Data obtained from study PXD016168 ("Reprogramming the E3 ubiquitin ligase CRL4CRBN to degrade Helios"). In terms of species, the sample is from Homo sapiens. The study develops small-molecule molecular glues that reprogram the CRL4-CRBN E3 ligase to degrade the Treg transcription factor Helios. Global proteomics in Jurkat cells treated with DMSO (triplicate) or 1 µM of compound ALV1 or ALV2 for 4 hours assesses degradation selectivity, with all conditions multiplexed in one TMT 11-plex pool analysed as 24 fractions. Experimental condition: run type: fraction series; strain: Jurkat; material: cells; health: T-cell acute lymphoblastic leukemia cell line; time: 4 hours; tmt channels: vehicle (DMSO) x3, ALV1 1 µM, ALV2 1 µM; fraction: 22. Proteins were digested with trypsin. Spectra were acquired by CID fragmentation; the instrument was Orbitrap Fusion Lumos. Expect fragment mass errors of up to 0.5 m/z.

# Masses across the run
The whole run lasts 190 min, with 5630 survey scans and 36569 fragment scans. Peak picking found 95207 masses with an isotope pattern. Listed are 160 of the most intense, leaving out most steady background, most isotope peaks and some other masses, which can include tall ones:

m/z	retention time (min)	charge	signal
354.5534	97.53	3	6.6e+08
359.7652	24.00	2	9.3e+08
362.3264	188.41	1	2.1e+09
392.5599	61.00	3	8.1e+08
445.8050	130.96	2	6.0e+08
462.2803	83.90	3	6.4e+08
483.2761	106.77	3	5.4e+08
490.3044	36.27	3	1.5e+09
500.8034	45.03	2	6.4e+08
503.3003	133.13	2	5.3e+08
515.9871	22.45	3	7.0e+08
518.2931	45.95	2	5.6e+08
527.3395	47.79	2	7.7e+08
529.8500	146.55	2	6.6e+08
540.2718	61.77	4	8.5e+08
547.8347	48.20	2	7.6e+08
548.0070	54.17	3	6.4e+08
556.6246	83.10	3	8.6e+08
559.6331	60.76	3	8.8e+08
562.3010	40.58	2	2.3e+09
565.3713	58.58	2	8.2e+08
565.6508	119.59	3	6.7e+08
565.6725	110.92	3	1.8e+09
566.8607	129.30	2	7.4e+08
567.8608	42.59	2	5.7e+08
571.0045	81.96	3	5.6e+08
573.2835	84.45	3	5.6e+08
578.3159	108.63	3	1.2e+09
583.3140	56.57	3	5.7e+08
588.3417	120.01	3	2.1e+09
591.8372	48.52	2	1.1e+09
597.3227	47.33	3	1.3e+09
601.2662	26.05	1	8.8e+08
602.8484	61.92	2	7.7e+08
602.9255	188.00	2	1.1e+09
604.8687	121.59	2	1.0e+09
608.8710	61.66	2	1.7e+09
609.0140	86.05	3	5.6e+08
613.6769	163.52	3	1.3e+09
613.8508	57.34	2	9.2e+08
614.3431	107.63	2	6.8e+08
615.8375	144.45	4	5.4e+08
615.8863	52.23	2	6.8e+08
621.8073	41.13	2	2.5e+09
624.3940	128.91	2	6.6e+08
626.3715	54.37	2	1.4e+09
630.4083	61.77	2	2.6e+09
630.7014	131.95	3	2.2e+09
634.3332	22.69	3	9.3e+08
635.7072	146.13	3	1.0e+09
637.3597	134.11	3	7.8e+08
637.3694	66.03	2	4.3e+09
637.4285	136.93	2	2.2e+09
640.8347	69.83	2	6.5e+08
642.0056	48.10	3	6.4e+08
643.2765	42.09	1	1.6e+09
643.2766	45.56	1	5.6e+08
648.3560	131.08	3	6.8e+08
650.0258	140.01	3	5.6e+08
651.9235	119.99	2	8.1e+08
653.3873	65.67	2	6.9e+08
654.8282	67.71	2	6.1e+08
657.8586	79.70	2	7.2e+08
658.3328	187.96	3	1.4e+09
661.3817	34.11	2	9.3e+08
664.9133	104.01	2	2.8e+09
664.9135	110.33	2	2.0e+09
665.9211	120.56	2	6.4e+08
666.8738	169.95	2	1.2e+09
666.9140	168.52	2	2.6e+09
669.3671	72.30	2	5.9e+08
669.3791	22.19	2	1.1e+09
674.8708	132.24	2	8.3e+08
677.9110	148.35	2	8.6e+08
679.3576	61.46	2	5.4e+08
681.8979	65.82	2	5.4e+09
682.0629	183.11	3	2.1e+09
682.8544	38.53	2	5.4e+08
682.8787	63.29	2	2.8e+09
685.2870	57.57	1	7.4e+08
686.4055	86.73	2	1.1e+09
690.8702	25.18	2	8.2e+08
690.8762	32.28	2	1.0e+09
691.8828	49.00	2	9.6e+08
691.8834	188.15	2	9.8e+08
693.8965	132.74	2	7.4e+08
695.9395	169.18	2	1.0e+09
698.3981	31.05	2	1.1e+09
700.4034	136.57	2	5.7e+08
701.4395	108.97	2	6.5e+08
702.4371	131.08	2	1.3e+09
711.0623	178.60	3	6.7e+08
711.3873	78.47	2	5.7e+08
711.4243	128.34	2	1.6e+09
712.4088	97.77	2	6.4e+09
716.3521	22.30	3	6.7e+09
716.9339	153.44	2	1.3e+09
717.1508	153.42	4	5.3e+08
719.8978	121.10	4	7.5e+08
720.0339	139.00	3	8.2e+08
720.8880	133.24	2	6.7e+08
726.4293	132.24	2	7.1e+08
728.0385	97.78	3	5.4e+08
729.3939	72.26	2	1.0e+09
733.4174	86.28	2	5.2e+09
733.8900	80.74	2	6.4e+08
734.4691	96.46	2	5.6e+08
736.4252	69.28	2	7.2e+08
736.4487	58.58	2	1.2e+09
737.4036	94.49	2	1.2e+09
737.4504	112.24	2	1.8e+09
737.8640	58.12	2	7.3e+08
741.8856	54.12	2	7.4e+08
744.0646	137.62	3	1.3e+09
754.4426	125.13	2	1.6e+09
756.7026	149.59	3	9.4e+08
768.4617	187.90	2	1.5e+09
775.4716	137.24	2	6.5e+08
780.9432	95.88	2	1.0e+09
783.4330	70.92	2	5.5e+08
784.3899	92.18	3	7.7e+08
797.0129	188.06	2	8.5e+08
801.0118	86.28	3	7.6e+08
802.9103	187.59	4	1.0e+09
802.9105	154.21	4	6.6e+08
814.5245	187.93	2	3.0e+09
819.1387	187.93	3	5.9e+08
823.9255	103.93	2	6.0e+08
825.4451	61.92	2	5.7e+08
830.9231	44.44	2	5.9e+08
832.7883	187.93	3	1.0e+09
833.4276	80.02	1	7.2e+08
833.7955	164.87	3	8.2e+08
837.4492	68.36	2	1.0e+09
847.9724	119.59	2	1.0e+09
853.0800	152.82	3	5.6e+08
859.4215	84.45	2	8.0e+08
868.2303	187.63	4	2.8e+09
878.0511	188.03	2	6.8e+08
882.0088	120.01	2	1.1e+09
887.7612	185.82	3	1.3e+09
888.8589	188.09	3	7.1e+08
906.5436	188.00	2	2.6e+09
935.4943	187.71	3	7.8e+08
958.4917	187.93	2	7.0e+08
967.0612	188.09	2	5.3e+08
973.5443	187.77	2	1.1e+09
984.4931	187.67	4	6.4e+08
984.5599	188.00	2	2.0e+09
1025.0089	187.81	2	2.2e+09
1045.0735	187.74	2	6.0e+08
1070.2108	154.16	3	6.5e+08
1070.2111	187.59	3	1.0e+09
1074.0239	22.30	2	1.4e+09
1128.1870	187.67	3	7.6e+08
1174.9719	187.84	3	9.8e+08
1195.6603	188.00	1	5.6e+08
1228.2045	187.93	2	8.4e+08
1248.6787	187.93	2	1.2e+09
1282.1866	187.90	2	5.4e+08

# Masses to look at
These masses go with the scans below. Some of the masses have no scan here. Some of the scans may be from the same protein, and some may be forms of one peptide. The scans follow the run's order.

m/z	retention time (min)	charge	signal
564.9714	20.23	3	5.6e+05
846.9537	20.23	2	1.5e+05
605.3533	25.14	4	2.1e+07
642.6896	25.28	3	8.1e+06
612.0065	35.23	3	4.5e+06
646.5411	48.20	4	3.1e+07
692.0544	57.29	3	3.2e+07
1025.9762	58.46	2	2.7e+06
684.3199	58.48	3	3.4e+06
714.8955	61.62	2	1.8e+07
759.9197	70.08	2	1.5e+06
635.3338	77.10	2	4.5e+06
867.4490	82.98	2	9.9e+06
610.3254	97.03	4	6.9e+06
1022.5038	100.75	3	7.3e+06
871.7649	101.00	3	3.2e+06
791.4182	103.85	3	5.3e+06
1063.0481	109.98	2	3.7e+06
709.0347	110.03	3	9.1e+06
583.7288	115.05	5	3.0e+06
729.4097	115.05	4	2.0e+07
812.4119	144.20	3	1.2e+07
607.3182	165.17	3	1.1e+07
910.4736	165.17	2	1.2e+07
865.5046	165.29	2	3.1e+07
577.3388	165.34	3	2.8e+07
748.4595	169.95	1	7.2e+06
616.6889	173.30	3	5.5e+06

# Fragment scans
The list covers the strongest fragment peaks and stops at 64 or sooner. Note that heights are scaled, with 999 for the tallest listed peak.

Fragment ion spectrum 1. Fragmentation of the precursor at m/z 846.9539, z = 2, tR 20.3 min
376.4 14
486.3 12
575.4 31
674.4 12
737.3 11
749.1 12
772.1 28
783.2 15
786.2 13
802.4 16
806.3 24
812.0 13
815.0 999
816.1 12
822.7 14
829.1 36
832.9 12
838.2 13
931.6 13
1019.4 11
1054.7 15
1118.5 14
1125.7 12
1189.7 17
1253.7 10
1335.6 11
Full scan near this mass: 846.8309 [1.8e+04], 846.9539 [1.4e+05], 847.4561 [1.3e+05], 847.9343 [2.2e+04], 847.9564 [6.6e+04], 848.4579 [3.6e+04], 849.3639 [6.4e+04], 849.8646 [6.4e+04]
Fragment ions: y3 = 575.4 | y4 = 674.4 | b7 = 1118.5
Best match: (tmt)-QQM(ox)EEQVAQK(tmt) 90%

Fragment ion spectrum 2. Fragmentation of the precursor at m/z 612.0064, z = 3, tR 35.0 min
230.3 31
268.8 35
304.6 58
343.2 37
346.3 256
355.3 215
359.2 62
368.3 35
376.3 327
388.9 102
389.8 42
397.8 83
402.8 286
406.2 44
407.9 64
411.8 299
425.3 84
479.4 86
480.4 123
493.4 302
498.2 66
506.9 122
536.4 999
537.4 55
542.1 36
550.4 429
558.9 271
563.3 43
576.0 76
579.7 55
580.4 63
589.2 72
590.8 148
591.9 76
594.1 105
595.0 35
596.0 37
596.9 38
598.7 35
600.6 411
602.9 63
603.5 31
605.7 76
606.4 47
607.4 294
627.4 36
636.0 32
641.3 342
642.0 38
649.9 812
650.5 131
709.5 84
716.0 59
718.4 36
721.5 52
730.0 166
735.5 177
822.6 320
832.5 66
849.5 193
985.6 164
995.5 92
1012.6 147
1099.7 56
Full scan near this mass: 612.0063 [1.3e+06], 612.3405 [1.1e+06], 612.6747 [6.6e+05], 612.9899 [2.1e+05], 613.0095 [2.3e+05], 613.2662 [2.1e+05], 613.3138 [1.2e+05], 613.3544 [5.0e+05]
Fragment ions: y2++ = 268.8 | b1 = 343.2 | b4++ = 355.3 | y4++ = 368.3 | y1 = 376.3 | b5-H2O++ = 402.8 | b5++ = 411.8 | y5++ = 425.3 | b2 = 480.4 | b6++ = 493.4 | y6++ = 506.9 | y2 = 536.4 | y2 isotope = 537.4 | b7++ = 550.4 | y7++ = 563.3 | a3 = 580.4 | y3 = 607.4 | b9++ = 649.9 | b4 = 709.5 | y4-NH3 = 718.4 | b10++ = 730.0 | y4 = 735.5 | b5 = 822.6 | y5-NH3 = 832.5 | y5 = 849.5 | b6 = 985.6 | y6-NH3 = 995.5 | y6 = 1012.6 | b7 = 1099.7
Best match: (tmt)-LHQTIYNQAC(cam)K(tmt) 99%

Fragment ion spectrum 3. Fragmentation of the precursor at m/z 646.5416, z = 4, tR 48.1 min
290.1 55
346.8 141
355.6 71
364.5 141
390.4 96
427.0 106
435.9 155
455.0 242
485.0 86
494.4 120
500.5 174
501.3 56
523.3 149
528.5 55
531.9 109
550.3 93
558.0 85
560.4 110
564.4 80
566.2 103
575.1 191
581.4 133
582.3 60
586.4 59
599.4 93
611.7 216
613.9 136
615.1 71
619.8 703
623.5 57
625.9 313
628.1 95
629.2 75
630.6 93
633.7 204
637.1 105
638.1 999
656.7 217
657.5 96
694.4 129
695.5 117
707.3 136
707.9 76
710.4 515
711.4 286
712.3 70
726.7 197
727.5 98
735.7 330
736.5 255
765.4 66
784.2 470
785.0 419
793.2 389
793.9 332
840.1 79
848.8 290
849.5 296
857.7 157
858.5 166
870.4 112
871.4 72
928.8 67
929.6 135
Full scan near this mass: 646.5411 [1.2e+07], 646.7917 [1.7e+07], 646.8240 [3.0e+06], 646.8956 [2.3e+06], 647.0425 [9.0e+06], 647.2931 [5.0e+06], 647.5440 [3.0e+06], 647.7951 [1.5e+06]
Fragment ions: b2 = 494.4 | y9++ = 575.1 | b3 = 581.4 | b3 isotope = 582.3 | b9++ = 637.1 | y10++ = 656.7 | b4 = 710.4 | b4 isotope = 711.4 | y12++ = 735.7 | y13++ = 793.2 | y14++ = 857.7 | b5 = 870.4 | b5 isotope = 871.4
Best match: (tmt)-TYSEC(cam)EDGTYSPEISWHHR 99%

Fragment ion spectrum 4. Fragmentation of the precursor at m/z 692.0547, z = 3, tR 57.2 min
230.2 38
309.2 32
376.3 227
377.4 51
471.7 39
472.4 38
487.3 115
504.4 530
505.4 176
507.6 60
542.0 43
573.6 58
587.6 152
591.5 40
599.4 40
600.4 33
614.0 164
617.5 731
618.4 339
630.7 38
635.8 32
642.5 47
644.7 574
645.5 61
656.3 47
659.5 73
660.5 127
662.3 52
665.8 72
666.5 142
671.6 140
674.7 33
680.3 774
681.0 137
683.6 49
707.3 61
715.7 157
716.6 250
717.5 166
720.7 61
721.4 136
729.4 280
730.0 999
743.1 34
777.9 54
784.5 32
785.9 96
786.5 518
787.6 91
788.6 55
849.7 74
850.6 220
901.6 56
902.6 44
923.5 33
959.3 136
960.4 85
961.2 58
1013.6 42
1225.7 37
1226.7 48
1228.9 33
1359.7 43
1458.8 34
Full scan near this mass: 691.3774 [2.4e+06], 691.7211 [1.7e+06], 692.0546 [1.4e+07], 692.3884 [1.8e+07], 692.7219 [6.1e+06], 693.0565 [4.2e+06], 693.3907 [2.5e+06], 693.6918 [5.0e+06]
Fragment ions: y1 = 376.3 | y1 isotope = 377.4 | a2 or y2-NH3 = 487.3 | y2 = 504.4 | y2 isotope = 505.4 | b8++ = 587.6 | y3-H2O = 599.4 | y3 = 617.5 | y3 isotope = 618.4 | b9++ = 644.7 | y10++ = 659.5 | b10++ = 680.3 | y11++ = 715.7 | y4 = 716.6 | b11++ = 729.4 | b12++ = 785.9 | y5 = 787.6 | y5 isotope = 788.6 | y6 = 901.6 | b7 = 1013.6
Best match: (tmt)-REEIANAC(cam)NAVIQK(tmt) 99%

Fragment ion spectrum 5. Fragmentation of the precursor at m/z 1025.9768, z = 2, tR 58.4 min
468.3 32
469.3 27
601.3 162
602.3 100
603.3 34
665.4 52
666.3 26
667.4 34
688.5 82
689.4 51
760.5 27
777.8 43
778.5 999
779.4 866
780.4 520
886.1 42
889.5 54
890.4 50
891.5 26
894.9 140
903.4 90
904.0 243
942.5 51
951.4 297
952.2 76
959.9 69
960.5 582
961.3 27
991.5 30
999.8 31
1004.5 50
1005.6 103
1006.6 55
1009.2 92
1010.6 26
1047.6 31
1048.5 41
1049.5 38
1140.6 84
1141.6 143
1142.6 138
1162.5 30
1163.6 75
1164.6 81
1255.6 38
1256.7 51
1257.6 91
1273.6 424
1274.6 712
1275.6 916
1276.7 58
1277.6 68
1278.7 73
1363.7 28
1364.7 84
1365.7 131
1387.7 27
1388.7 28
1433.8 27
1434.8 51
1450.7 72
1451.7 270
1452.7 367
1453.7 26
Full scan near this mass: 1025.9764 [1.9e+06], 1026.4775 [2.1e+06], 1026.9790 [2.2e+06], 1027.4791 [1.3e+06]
Fragment ions: y5 = 601.3 | b4 = 665.4 | b4 isotope = 666.3 | y6 = 688.5 | b5-H2O = 760.5 | b5 = 778.5 | y8 = 889.5 | b7 = 1004.5 | y10 = 1047.6 | b9 = 1162.5 | y12-H2O = 1255.6 | y12-NH3 = 1256.7 | y12 = 1273.6 | b11 = 1363.7 | b12-NH3 = 1433.8 | b12 = 1450.7
Best match: (tmt)-SSC(cam)TLPEGTNSSPQEID 85%; another sequence or form 15%

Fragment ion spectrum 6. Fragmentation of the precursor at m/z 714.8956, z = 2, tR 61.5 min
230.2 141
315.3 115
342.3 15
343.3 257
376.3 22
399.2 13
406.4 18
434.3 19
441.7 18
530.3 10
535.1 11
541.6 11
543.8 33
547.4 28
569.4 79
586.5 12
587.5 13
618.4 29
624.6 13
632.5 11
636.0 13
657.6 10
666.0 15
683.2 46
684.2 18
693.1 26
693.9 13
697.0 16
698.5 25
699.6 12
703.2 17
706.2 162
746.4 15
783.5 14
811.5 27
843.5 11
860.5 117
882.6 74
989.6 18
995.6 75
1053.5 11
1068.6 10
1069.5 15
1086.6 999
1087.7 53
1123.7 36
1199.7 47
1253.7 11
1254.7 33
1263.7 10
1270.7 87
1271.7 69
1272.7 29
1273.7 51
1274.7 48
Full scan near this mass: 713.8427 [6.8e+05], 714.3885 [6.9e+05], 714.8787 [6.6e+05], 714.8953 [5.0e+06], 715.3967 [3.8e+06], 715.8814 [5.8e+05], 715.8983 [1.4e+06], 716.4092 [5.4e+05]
Fragment ions: a1 = 315.3 | b1 = 343.3 | y3 = 434.3 | y9++ = 543.8 | y4 = 547.4 | b3 = 569.4 | y5 = 618.4 | precursor-H2O++ = 706.2 | b5 = 811.5 | y7 = 860.5 | b6 = 882.6 | b7 = 995.6 | y9 = 1086.6 | y9 isotope = 1087.7 | b8 = 1123.7 | b9 = 1254.7
Best match: (tmt)-LPENQAIQMR 99%

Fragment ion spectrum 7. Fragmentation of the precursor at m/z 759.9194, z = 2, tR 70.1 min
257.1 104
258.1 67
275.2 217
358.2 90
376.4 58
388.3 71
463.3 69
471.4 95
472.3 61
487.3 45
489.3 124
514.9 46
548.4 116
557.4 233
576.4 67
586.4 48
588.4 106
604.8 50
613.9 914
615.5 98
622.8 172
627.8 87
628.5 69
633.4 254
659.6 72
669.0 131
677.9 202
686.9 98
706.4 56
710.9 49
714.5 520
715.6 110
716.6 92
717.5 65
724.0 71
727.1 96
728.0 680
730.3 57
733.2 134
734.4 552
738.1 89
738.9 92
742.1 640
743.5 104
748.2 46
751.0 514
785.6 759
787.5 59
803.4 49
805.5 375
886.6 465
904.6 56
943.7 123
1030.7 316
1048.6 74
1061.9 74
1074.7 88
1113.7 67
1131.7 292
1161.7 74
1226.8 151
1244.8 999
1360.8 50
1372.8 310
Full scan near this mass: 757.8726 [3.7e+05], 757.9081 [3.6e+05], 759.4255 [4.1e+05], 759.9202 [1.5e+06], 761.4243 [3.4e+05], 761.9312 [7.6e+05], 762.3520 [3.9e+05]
Fragment ions: y2 = 275.2 | b1 = 358.2 | y3 = 388.3 | b2 = 471.4 | y4 = 489.3 | y5 = 576.4 | b4 = 615.5 | y6 = 633.4 | b5 = 714.5 | b5 isotope = 715.6 | y7 = 734.4 | precursor-H2O++ = 751.0 | b6 = 785.6 | y8-H2O = 787.5 | y8 = 805.5 | b7 = 886.6 | y9 = 904.6 | b8 = 943.7 | b9 = 1030.7 | y11 = 1048.6 | b10-H2O = 1113.7 | b10 = 1131.7 | y12 = 1161.7 | b11-H2O = 1226.8 | b11 = 1244.8 | b12 = 1372.8
Best match: (tmt)-QLGSVATGSTLQQ 99%

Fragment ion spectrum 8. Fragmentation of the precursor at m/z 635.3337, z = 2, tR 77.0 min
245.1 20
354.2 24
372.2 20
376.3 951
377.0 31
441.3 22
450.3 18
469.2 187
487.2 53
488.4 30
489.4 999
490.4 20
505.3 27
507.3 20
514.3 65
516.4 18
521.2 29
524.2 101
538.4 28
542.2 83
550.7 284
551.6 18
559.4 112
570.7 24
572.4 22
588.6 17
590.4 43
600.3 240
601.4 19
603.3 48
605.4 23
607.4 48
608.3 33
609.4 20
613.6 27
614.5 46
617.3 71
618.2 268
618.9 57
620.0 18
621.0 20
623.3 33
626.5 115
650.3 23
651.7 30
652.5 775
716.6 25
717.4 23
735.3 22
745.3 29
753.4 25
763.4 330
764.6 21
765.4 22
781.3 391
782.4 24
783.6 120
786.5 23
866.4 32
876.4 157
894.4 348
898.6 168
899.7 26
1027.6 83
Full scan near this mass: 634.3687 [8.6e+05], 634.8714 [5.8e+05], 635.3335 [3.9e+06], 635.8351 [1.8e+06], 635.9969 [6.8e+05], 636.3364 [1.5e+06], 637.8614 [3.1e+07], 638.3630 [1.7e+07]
Fragment ions: b3-H2O = 354.2 | b3 = 372.2 | y1 = 376.3 | b4-H2O = 469.2 | b4 = 487.2 | y2 = 489.4 | y2 isotope = 490.4 | y6++ = 514.3 | b5-H2O = 600.3 | b5-H2O isotope = 601.4 | b5 = 618.2 | precursor-H2O++ = 626.5 | y3 = 652.5 | a6 = 753.4 | b6-H2O = 763.4 | b6-H2O isotope = 764.6 | b6 = 781.3 | b6 isotope = 782.4 | y4 = 783.6 | a7 = 866.4 | b7-H2O = 876.4 | b7 = 894.4 | y5 = 898.6 | y5 isotope = 899.7 | y6 = 1027.6
Best match: ELEDMYLK(tmt) 99%

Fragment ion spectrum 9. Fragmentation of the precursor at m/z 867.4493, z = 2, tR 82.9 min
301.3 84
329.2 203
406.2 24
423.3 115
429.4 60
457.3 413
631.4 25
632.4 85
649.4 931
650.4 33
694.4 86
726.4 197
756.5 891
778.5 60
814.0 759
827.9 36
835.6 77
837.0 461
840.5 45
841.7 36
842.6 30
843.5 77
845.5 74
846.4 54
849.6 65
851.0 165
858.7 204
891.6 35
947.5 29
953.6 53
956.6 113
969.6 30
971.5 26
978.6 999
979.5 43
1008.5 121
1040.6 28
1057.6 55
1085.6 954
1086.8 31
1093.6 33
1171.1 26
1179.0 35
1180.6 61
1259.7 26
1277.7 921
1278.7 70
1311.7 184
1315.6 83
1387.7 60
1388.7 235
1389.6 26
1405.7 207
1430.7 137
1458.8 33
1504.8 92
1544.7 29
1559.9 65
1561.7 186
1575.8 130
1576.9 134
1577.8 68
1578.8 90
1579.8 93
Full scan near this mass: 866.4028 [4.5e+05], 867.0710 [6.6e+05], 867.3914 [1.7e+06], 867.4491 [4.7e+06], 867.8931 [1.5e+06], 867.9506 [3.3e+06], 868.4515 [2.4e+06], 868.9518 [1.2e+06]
Fragment ions: a1 = 301.3 | b1 = 329.2 | y3-NH3 = 406.2 | y3 = 423.3 | a2 = 429.4 | b2 = 457.3 | y5-H2O = 631.4 | y5-NH3 = 632.4 | y5 = 649.4 | y5 isotope = 650.4 | y12-H2O++ = 694.4 | b5 = 756.5 | y6 = 778.5 | b6 = 843.5 | precursor-H2O++ = 858.7 | y7 = 891.6 | b7 = 956.6 | y8 = 978.6 | y8 isotope = 979.5 | a8 = 1057.6 | b8 = 1085.6 | b8 isotope = 1086.8 | y9 = 1093.6 | y10 = 1180.6 | y11-H2O = 1259.7 | y11 = 1277.7 | y11 isotope = 1278.7 | b10 = 1311.7 | y12-H2O = 1387.7 | y12-NH3 = 1388.7 | y12-NH3 isotope = 1389.6 | y12 = 1405.7 | b11 = 1458.8 | b12 = 1559.9
Best match: (tmt)-VQPSDSLEPEFTR 99%

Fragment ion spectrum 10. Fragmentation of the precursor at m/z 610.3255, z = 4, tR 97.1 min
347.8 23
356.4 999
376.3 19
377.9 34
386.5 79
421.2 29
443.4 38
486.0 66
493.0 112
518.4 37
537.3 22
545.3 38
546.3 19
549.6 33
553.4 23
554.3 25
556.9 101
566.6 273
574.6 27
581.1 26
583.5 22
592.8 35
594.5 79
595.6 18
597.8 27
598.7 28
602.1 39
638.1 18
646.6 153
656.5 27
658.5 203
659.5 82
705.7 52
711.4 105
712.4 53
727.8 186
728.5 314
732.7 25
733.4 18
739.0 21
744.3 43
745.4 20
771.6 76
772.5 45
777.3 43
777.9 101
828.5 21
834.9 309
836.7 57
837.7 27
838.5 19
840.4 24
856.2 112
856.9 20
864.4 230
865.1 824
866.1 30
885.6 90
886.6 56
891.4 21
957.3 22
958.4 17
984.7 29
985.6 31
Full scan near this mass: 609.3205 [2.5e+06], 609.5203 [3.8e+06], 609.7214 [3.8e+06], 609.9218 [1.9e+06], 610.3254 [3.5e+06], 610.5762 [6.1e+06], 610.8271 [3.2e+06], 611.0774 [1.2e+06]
Fragment ions: y6++ = 356.4 | b7++ = 493.0 | b3 = 545.3 | y14+++ = 556.9 | y10++ = 566.6 | y11++ = 646.6 | b4 = 658.5 | b4 isotope = 659.5 | y6 = 711.4 | y6 isotope = 712.4 | y12++ = 727.8 | b5 = 771.6 | b5 isotope = 772.5 | y14++ = 834.9 | b13++ = 864.4 | b6 = 885.6 | b6 isotope = 886.6 | b7 = 984.7
Best match: (tmt)-TLTLINVYC(cam)PHADPGRPER 99%

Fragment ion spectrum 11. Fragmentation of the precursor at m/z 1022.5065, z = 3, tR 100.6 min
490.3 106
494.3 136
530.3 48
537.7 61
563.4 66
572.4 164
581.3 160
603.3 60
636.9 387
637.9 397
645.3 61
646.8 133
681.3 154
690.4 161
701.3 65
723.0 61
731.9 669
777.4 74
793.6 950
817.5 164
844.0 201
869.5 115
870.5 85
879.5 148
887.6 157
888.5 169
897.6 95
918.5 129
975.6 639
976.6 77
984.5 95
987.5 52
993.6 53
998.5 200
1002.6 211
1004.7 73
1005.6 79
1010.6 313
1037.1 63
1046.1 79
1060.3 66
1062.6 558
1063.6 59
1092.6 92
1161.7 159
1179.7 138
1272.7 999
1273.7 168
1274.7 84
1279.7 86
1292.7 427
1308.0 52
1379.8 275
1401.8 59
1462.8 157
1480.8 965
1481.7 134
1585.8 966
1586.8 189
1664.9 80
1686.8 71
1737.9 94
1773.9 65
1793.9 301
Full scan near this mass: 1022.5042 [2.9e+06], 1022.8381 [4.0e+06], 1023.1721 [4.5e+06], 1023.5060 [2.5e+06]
Fragment ions: y4 = 490.3 | b3 = 530.3 | y5 = 603.3 | y12++ = 636.9 | b4 = 645.3 | b11++ = 646.8 | y6 = 690.4 | y13++ = 701.3 | y7 = 777.4 | y15++ = 793.6 | b6 = 817.5 | y16++ = 844.0 | y17++ = 887.6 | b16-H2O++ = 888.5 | b16++ = 897.6 | b7 = 918.5 | y9 = 975.6 | y9 isotope = 976.6 | b18-H2O++ = 993.6 | b18++ = 1002.6 | b8 = 1005.6 | b19-H2O++ = 1037.1 | b19++ = 1046.1 | y10 = 1062.6 | y10 isotope = 1063.6 | b9 = 1092.6 | b10-H2O = 1161.7 | b10 = 1179.7 | y12 = 1272.7 | y12 isotope = 1273.7 | b24-H2O++ = 1279.7 | b11 = 1292.7 | b12 = 1379.8 | y13 = 1401.8 | b13-H2O = 1462.8 | b13 = 1480.8 | b13 isotope = 1481.7 | y15 = 1585.8 | y15 isotope = 1586.8 | b15 = 1664.9 | y16 = 1686.8 | y17 = 1773.9 | b16 = 1793.9
Best match: (tmt)-NSVDTATSSSLSTPSEPLSPTSSLGEER 99%

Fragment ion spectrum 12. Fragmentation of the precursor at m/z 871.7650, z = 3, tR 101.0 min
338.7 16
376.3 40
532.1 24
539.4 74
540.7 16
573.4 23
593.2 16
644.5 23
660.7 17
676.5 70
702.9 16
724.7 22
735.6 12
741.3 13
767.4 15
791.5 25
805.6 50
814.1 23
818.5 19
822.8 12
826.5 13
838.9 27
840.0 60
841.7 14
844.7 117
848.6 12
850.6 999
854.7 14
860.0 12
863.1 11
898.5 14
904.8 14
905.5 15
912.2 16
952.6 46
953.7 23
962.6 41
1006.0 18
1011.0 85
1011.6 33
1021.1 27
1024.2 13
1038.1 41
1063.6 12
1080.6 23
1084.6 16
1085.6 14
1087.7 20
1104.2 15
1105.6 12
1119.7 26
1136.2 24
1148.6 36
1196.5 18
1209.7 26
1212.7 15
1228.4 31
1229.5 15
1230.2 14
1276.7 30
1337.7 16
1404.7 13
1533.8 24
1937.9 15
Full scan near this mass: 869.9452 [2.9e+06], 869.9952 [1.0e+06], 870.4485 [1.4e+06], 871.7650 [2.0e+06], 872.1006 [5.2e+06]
Fragment ions: y1 = 376.3 | y2 = 539.4 | b3 = 573.4 | b4 = 644.5 | y3 = 676.5 | b5 = 791.5 | y4 = 805.6 | b7 = 905.5 | y5 = 952.6 | y5 isotope = 953.7 | b8 = 962.6 | y15++ = 1021.1 | b16++ = 1038.1 | y6 = 1080.6 | b17++ = 1119.7 | y17++ = 1136.2 | b9 = 1148.6 | y7 = 1209.7 | b10 = 1276.7 | b11 = 1404.7 | b12 = 1533.8
Best match: (tmt)-LTEAM(ox)GGGWQQEQFEHYK(tmt) 99%

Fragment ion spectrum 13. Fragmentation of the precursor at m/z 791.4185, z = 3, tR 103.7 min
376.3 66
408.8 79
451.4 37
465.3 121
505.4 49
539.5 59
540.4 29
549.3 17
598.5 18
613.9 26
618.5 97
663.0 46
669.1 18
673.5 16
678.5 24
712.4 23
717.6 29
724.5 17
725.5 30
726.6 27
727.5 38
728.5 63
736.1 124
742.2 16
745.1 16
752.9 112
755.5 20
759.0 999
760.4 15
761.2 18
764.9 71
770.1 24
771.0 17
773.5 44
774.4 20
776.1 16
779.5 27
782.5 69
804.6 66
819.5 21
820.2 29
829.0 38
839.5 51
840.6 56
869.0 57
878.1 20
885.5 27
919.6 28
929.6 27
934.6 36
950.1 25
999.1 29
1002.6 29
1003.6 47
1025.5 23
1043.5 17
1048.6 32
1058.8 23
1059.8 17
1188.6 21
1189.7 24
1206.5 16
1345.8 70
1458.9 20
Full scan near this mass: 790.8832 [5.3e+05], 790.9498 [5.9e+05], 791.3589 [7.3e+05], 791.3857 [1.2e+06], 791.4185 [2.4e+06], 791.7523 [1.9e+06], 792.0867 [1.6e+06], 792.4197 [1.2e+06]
Fragment ions: -
Best match: no peptide assigned

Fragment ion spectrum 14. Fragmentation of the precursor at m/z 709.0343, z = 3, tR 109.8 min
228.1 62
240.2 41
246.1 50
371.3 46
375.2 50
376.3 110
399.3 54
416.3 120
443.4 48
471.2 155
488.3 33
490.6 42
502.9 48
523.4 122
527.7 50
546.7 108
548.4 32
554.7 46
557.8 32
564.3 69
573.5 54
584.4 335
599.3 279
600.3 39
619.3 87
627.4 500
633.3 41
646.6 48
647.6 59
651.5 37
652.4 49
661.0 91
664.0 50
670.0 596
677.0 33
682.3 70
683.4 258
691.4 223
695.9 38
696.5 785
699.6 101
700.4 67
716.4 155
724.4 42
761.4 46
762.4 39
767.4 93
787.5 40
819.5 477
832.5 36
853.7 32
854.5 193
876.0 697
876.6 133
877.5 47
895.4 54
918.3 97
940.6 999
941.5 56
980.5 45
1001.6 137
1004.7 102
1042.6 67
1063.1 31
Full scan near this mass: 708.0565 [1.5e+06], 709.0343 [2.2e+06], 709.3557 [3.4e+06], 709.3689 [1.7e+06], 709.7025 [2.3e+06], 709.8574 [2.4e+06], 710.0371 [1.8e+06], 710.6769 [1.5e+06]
Fragment ions: y2-H2O = 228.1 | y2 = 246.1 | y3 = 375.2 | b3++ = 416.3 | y4-NH3 = 471.2 | y4 = 488.3 | y5 = 619.3 | b7-H2O++ = 661.0 | b7++ = 670.0 | y6 or b2 = 716.4 | y7 = 787.5 | b10++ = 819.5 | b11++ = 876.0 | b12++ = 940.6 | b13++ = 1004.7
Best match: (tmt)-K(tmt)EDYNETAPMLEQV 99%

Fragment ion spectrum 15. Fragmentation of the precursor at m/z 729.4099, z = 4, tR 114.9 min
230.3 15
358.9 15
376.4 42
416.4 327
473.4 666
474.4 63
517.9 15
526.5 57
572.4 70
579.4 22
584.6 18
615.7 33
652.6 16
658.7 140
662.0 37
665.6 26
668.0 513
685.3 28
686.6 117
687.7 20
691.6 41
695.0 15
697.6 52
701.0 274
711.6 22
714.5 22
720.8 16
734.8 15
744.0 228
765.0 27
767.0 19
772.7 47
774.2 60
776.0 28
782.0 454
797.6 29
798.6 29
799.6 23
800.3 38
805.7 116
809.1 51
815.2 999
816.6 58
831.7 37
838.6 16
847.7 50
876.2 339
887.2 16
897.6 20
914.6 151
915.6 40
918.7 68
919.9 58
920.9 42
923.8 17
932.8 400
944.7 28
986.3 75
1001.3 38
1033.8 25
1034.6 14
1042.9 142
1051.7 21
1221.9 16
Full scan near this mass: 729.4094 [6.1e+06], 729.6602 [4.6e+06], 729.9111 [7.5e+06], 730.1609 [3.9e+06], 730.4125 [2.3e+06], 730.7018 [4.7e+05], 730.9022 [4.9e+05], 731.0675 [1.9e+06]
Fragment ions: y1 = 376.4 | b3++ = 416.4 | y2 = 473.4 | y2 isotope = 474.4 | y7++ = 526.5 | y3 = 572.4 | b8++ = 658.7 | b14+++ = 668.0 | y4 = 686.6 | y4 isotope = 687.7 | b15+++ = 701.0 | b16+++ = 744.0 | b10-H2O++ = 765.0 | b10++ = 774.2 | b17+++ = 782.0 | b18+++ = 815.2 | b3 = 831.7 | b11++ = 847.7 | b12++ = 876.2 | y6 = 914.6 | y6 isotope = 915.6 | b13++ = 932.8 | b4 = 944.7 | y16++ = 986.3 | y17++ = 1042.9 | y7 = 1051.7
Best match: (tmt)-K(tmt)EDLPTSSETFGLHVENVPK(tmt) 99%

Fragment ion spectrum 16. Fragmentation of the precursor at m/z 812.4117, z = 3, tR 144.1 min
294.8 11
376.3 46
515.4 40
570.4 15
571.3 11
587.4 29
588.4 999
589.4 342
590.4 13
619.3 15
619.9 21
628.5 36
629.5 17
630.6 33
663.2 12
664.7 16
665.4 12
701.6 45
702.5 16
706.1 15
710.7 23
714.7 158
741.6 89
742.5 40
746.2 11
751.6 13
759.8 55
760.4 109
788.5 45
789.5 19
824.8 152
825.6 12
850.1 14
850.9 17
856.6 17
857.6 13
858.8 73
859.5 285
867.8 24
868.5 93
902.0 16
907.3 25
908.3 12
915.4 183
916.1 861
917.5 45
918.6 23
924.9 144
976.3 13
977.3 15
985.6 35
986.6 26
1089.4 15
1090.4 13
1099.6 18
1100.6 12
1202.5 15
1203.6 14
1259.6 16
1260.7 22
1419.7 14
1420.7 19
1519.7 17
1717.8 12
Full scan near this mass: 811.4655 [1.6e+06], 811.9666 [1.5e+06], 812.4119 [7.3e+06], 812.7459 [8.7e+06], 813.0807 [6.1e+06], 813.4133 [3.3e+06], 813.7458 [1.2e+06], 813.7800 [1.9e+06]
Fragment ions: y1 = 376.3 | b3 = 515.4 | y3 = 588.4 | y3 isotope = 589.4 | b4 = 628.5 | b4 isotope = 629.5 | b9++ = 630.6 | b10++ = 710.7 | b5 = 741.6 | b5 isotope = 742.5 | b11++ = 759.8 | y5 = 788.5 | y5 isotope = 789.5 | b12++ = 824.8 | b6 = 856.6 | b13-H2O++ = 858.8 | b13++ = 867.8 | b14-H2O++ = 915.4 | y6 = 917.5 | y6 isotope = 918.6 | b7 = 985.6 | b7 isotope = 986.6 | b8 = 1099.6 | b8 isotope = 1100.6 | b9 = 1259.6 | b10 = 1419.7
Best match: (tmt)-GDILLDENC(cam)C(cam)VESLPDK(tmt) 99%

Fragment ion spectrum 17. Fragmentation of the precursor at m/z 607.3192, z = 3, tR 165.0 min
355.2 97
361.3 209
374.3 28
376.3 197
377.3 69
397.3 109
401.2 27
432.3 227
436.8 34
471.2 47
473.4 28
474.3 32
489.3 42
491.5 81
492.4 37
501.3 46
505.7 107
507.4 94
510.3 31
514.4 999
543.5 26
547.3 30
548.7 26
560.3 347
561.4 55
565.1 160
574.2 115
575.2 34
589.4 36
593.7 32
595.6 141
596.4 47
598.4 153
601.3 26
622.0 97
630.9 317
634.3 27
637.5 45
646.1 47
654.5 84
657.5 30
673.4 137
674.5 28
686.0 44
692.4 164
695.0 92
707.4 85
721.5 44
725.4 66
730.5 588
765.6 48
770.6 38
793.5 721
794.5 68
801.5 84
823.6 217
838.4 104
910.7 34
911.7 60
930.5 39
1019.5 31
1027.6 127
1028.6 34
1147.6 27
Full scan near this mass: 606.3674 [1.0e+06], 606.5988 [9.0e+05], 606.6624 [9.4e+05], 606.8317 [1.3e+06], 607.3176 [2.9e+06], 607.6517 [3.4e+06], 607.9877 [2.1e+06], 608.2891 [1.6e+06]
Fragment ions: y2 = 361.3 | b5++ = 397.3 | y6++ = 401.2 | y3 = 432.3 | b6-H2O++ = 436.8 | b2 = 474.3 | b7-H2O++ = 501.3 | b7++ = 510.3 | y8++ = 514.4 | y4 = 560.3 | y9++ = 565.1 | b8++ = 574.2 | y5 = 673.4 | b4 = 692.4 | b10++ = 695.0 | b11++ = 730.5 | b5 = 793.5 | b5 isotope = 794.5 | y6 = 801.5 | b12++ = 823.6 | y7 = 930.5 | b7 = 1019.5 | y8 = 1027.6 | y8 isotope = 1028.6 | b8 = 1147.6
Best match: (tmt)-IMSMTPEQLQAWR 99%

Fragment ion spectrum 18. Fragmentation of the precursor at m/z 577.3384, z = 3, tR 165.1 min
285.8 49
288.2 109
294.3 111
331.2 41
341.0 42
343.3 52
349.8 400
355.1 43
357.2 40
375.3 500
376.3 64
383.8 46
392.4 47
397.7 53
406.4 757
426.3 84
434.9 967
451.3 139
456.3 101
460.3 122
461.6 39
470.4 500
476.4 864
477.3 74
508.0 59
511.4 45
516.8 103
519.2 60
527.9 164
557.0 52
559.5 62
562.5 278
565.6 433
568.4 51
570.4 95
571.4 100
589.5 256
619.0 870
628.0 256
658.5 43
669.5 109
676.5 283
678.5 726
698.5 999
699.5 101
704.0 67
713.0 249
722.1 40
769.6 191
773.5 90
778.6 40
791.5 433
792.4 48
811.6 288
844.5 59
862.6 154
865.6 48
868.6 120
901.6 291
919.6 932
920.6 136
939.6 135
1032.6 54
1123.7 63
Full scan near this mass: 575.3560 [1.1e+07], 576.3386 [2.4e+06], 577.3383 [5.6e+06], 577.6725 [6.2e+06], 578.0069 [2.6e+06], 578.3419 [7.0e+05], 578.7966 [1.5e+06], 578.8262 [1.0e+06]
Fragment ions: y2 = 288.2 | b1 = 343.3 | b4++ = 349.8 | y3-H2O = 357.2 | y3 = 375.3 | y3 isotope = 376.3 | b5++ = 406.4 | b6++ = 434.9 | y9-H2O++ = 451.3 | b2 = 456.3 | y9++ = 460.3 | b7++ = 470.4 | y4 = 476.4 | y4 isotope = 477.3 | y10-H2O++ = 508.0 | y10++ = 516.8 | b8++ = 527.9 | b9-H2O++ = 562.5 | b3 = 570.4 | y5 = 589.5 | b10-H2O++ = 619.0 | b10++ = 628.0 | y6-H2O = 658.5 | b11-H2O++ = 669.5 | y6 = 676.5 | b11++ = 678.5 | b4 = 698.5 | b4 isotope = 699.5 | b12-H2O++ = 713.0 | b12++ = 722.1 | b13-H2O++ = 769.6 | y7-H2O = 773.5 | b13++ = 778.6 | y7 = 791.5 | y7 isotope = 792.4 | b5 = 811.6 | y8-H2O = 844.5 | y8 = 862.6 | b6 = 868.6 | y9-H2O = 901.6 | y9 = 919.6 | y9 isotope = 920.6 | b7 = 939.6 | y10 = 1032.6 | b9-H2O = 1123.7
Best match: (tmt)-ILNQLGADSLTSLR 99%

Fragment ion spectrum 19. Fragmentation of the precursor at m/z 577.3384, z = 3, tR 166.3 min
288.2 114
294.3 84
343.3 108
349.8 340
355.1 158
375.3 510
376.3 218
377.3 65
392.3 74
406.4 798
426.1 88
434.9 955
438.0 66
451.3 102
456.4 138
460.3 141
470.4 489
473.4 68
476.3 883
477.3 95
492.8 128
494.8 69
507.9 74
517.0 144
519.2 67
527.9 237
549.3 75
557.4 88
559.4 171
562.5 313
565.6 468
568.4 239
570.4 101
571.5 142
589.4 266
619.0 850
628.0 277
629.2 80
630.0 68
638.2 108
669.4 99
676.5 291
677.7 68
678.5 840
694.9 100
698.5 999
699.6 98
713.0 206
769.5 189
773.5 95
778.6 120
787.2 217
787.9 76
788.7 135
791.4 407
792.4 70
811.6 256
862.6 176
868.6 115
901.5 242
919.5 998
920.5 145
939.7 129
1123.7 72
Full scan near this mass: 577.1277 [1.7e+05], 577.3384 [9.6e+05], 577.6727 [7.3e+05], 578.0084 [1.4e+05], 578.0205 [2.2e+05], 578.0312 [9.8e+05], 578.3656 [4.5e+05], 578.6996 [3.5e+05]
Same precursor as scan 18. The peaks in common include scan 18's y4, y5, y6, y7, y8, y9, y9++ and y10++.
Fragment ions: y2 = 288.2 | b1 = 343.3 | b4++ = 349.8 | y3 = 375.3 | b5++ = 406.4 | b6++ = 434.9 | y9-H2O++ = 451.3 | b2 = 456.4 | y9++ = 460.3 | b7++ = 470.4 | y4 = 476.3 | y4 isotope = 477.3 | y10-H2O++ = 507.9 | y10++ = 517.0 | b8++ = 527.9 | b9-H2O++ = 562.5 | b3 = 570.4 | y5 = 589.4 | b10-H2O++ = 619.0 | b10++ = 628.0 | y12++ = 638.2 | b11-H2O++ = 669.4 | y6 = 676.5 | y6 isotope = 677.7 | b11++ = 678.5 | b4 = 698.5 | b4 isotope = 699.6 | b12-H2O++ = 713.0 | b13-H2O++ = 769.5 | y7-H2O = 773.5 | b13++ = 778.6 | y7 = 791.4 | y7 isotope = 792.4 | b5 = 811.6 | y8 = 862.6 | b6 = 868.6 | y9-H2O = 901.5 | y9 = 919.5 | y9 isotope = 920.5 | b7 = 939.7 | b9-H2O = 1123.7
Best match: (tmt)-ILNQLGADSLTSLR 99%

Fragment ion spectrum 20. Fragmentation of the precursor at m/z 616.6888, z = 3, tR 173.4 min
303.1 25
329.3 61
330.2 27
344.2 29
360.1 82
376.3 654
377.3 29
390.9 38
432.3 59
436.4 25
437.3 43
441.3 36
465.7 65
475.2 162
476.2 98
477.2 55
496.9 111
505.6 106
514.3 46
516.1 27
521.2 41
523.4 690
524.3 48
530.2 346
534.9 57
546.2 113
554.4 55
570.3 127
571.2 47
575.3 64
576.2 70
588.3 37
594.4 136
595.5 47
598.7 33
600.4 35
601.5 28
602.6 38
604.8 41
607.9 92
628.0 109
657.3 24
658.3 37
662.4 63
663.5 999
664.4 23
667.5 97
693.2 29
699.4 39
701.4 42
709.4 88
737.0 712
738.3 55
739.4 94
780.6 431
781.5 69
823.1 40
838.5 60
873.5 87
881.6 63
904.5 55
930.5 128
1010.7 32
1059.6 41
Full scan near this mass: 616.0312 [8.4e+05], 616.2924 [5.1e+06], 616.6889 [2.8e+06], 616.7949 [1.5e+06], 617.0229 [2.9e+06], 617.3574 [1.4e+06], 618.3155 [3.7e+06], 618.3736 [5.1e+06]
Fragment ions: b1 = 344.2 | y1 = 376.3 | y1 isotope = 377.3 | b2 = 441.3 | y6-H2O++ = 475.2 | b7-H2O++ = 496.9 | b7++ = 505.6 | y2 = 523.4 | y2 isotope = 524.3 | y7++ = 534.9 | b3 = 554.4 | b8++ = 570.3 | y3 = 594.4 | y3 isotope = 595.5 | b9++ = 628.0 | b10++ = 663.5 | b4 = 667.5 | y4 = 709.4 | b11++ = 737.0 | b5 = 780.6 | b5 isotope = 781.5 | y5 = 838.5 | b6 = 881.6 | b7 = 1010.7
Best match: (tmt)-NPLLITEEDAFK(tmt) 99%

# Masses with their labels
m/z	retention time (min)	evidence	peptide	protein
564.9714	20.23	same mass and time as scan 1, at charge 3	(tmt)-QQM(ox)EEQVAQK(tmt)	SWAP70
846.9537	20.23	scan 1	(tmt)-QQM(ox)EEQVAQK(tmt)	SWAP70
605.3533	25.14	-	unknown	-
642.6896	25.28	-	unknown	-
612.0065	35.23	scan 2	(tmt)-LHQTIYNQAC(cam)K(tmt)	INTS4
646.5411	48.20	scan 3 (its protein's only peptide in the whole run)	(tmt)-TYSEC(cam)EDGTYSPEISWHHR	PTDSS1 (rests on one peptide)
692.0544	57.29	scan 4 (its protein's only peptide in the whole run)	(tmt)-REEIANAC(cam)NAVIQK(tmt)	HMBOX1 (rests on one peptide)
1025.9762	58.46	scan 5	(tmt)-SSC(cam)TLPEGTNSSPQEID	TM9SF4
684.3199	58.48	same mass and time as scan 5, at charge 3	(tmt)-SSC(cam)TLPEGTNSSPQEID	TM9SF4
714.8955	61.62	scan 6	(tmt)-LPENQAIQMR	INTS4
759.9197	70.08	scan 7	(tmt)-QLGSVATGSTLQQ	TUBGCP2
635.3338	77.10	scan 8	ELEDMYLK(tmt)	SWAP70
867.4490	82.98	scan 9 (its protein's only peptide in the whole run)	(tmt)-VQPSDSLEPEFTR	CCHCR1 (rests on one peptide)
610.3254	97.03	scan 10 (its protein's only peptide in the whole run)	(tmt)-TLTLINVYC(cam)PHADPGRPER	APEX2 (rests on one peptide)
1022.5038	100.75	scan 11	(tmt)-NSVDTATSSSLSTPSEPLSPTSSLGEER	GYS1
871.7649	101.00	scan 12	(tmt)-LTEAM(ox)GGGWQQEQFEHYK(tmt)	SWAP70
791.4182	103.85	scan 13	unknown	-
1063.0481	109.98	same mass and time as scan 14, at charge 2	(tmt)-K(tmt)EDYNETAPMLEQV	a variant or close relative of PHF20L1
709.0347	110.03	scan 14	(tmt)-K(tmt)EDYNETAPMLEQV	a variant or close relative of PHF20L1
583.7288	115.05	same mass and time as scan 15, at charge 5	(tmt)-K(tmt)EDLPTSSETFGLHVENVPK(tmt)	PHF20L1
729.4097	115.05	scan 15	(tmt)-K(tmt)EDLPTSSETFGLHVENVPK(tmt)	PHF20L1
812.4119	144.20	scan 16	(tmt)-GDILLDENC(cam)C(cam)VESLPDK(tmt)	SWAP70
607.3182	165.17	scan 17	(tmt)-IMSMTPEQLQAWR	SF3B1
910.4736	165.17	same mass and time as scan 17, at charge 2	(tmt)-IMSMTPEQLQAWR	SF3B1
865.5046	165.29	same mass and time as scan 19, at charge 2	(tmt)-ILNQLGADSLTSLR	BTF3
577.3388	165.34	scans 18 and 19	(tmt)-ILNQLGADSLTSLR	BTF3
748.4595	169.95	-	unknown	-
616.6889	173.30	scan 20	(tmt)-NPLLITEEDAFK(tmt)	SWAP70

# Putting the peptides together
- Scans 1, 8, 12, 16 and 20: 5 peptides of Switch-associated protein 70 (SWAP70, Q9UH65). These scans cover residues 106-117, 146-163, 252-268, 399-408 and 421-428 of its 585 residues.
- Scans 2 and 6: 2 peptides of Integrator complex subunit 4 (INTS4, Q96HW7). These scans cover residues 141-150 and 229-239 of its 963 residues.
- Scans 14 and 15: 2 peptides of PHD finger protein 20-like protein 1 (PHF20L1, A8MW92) or of its close relatives.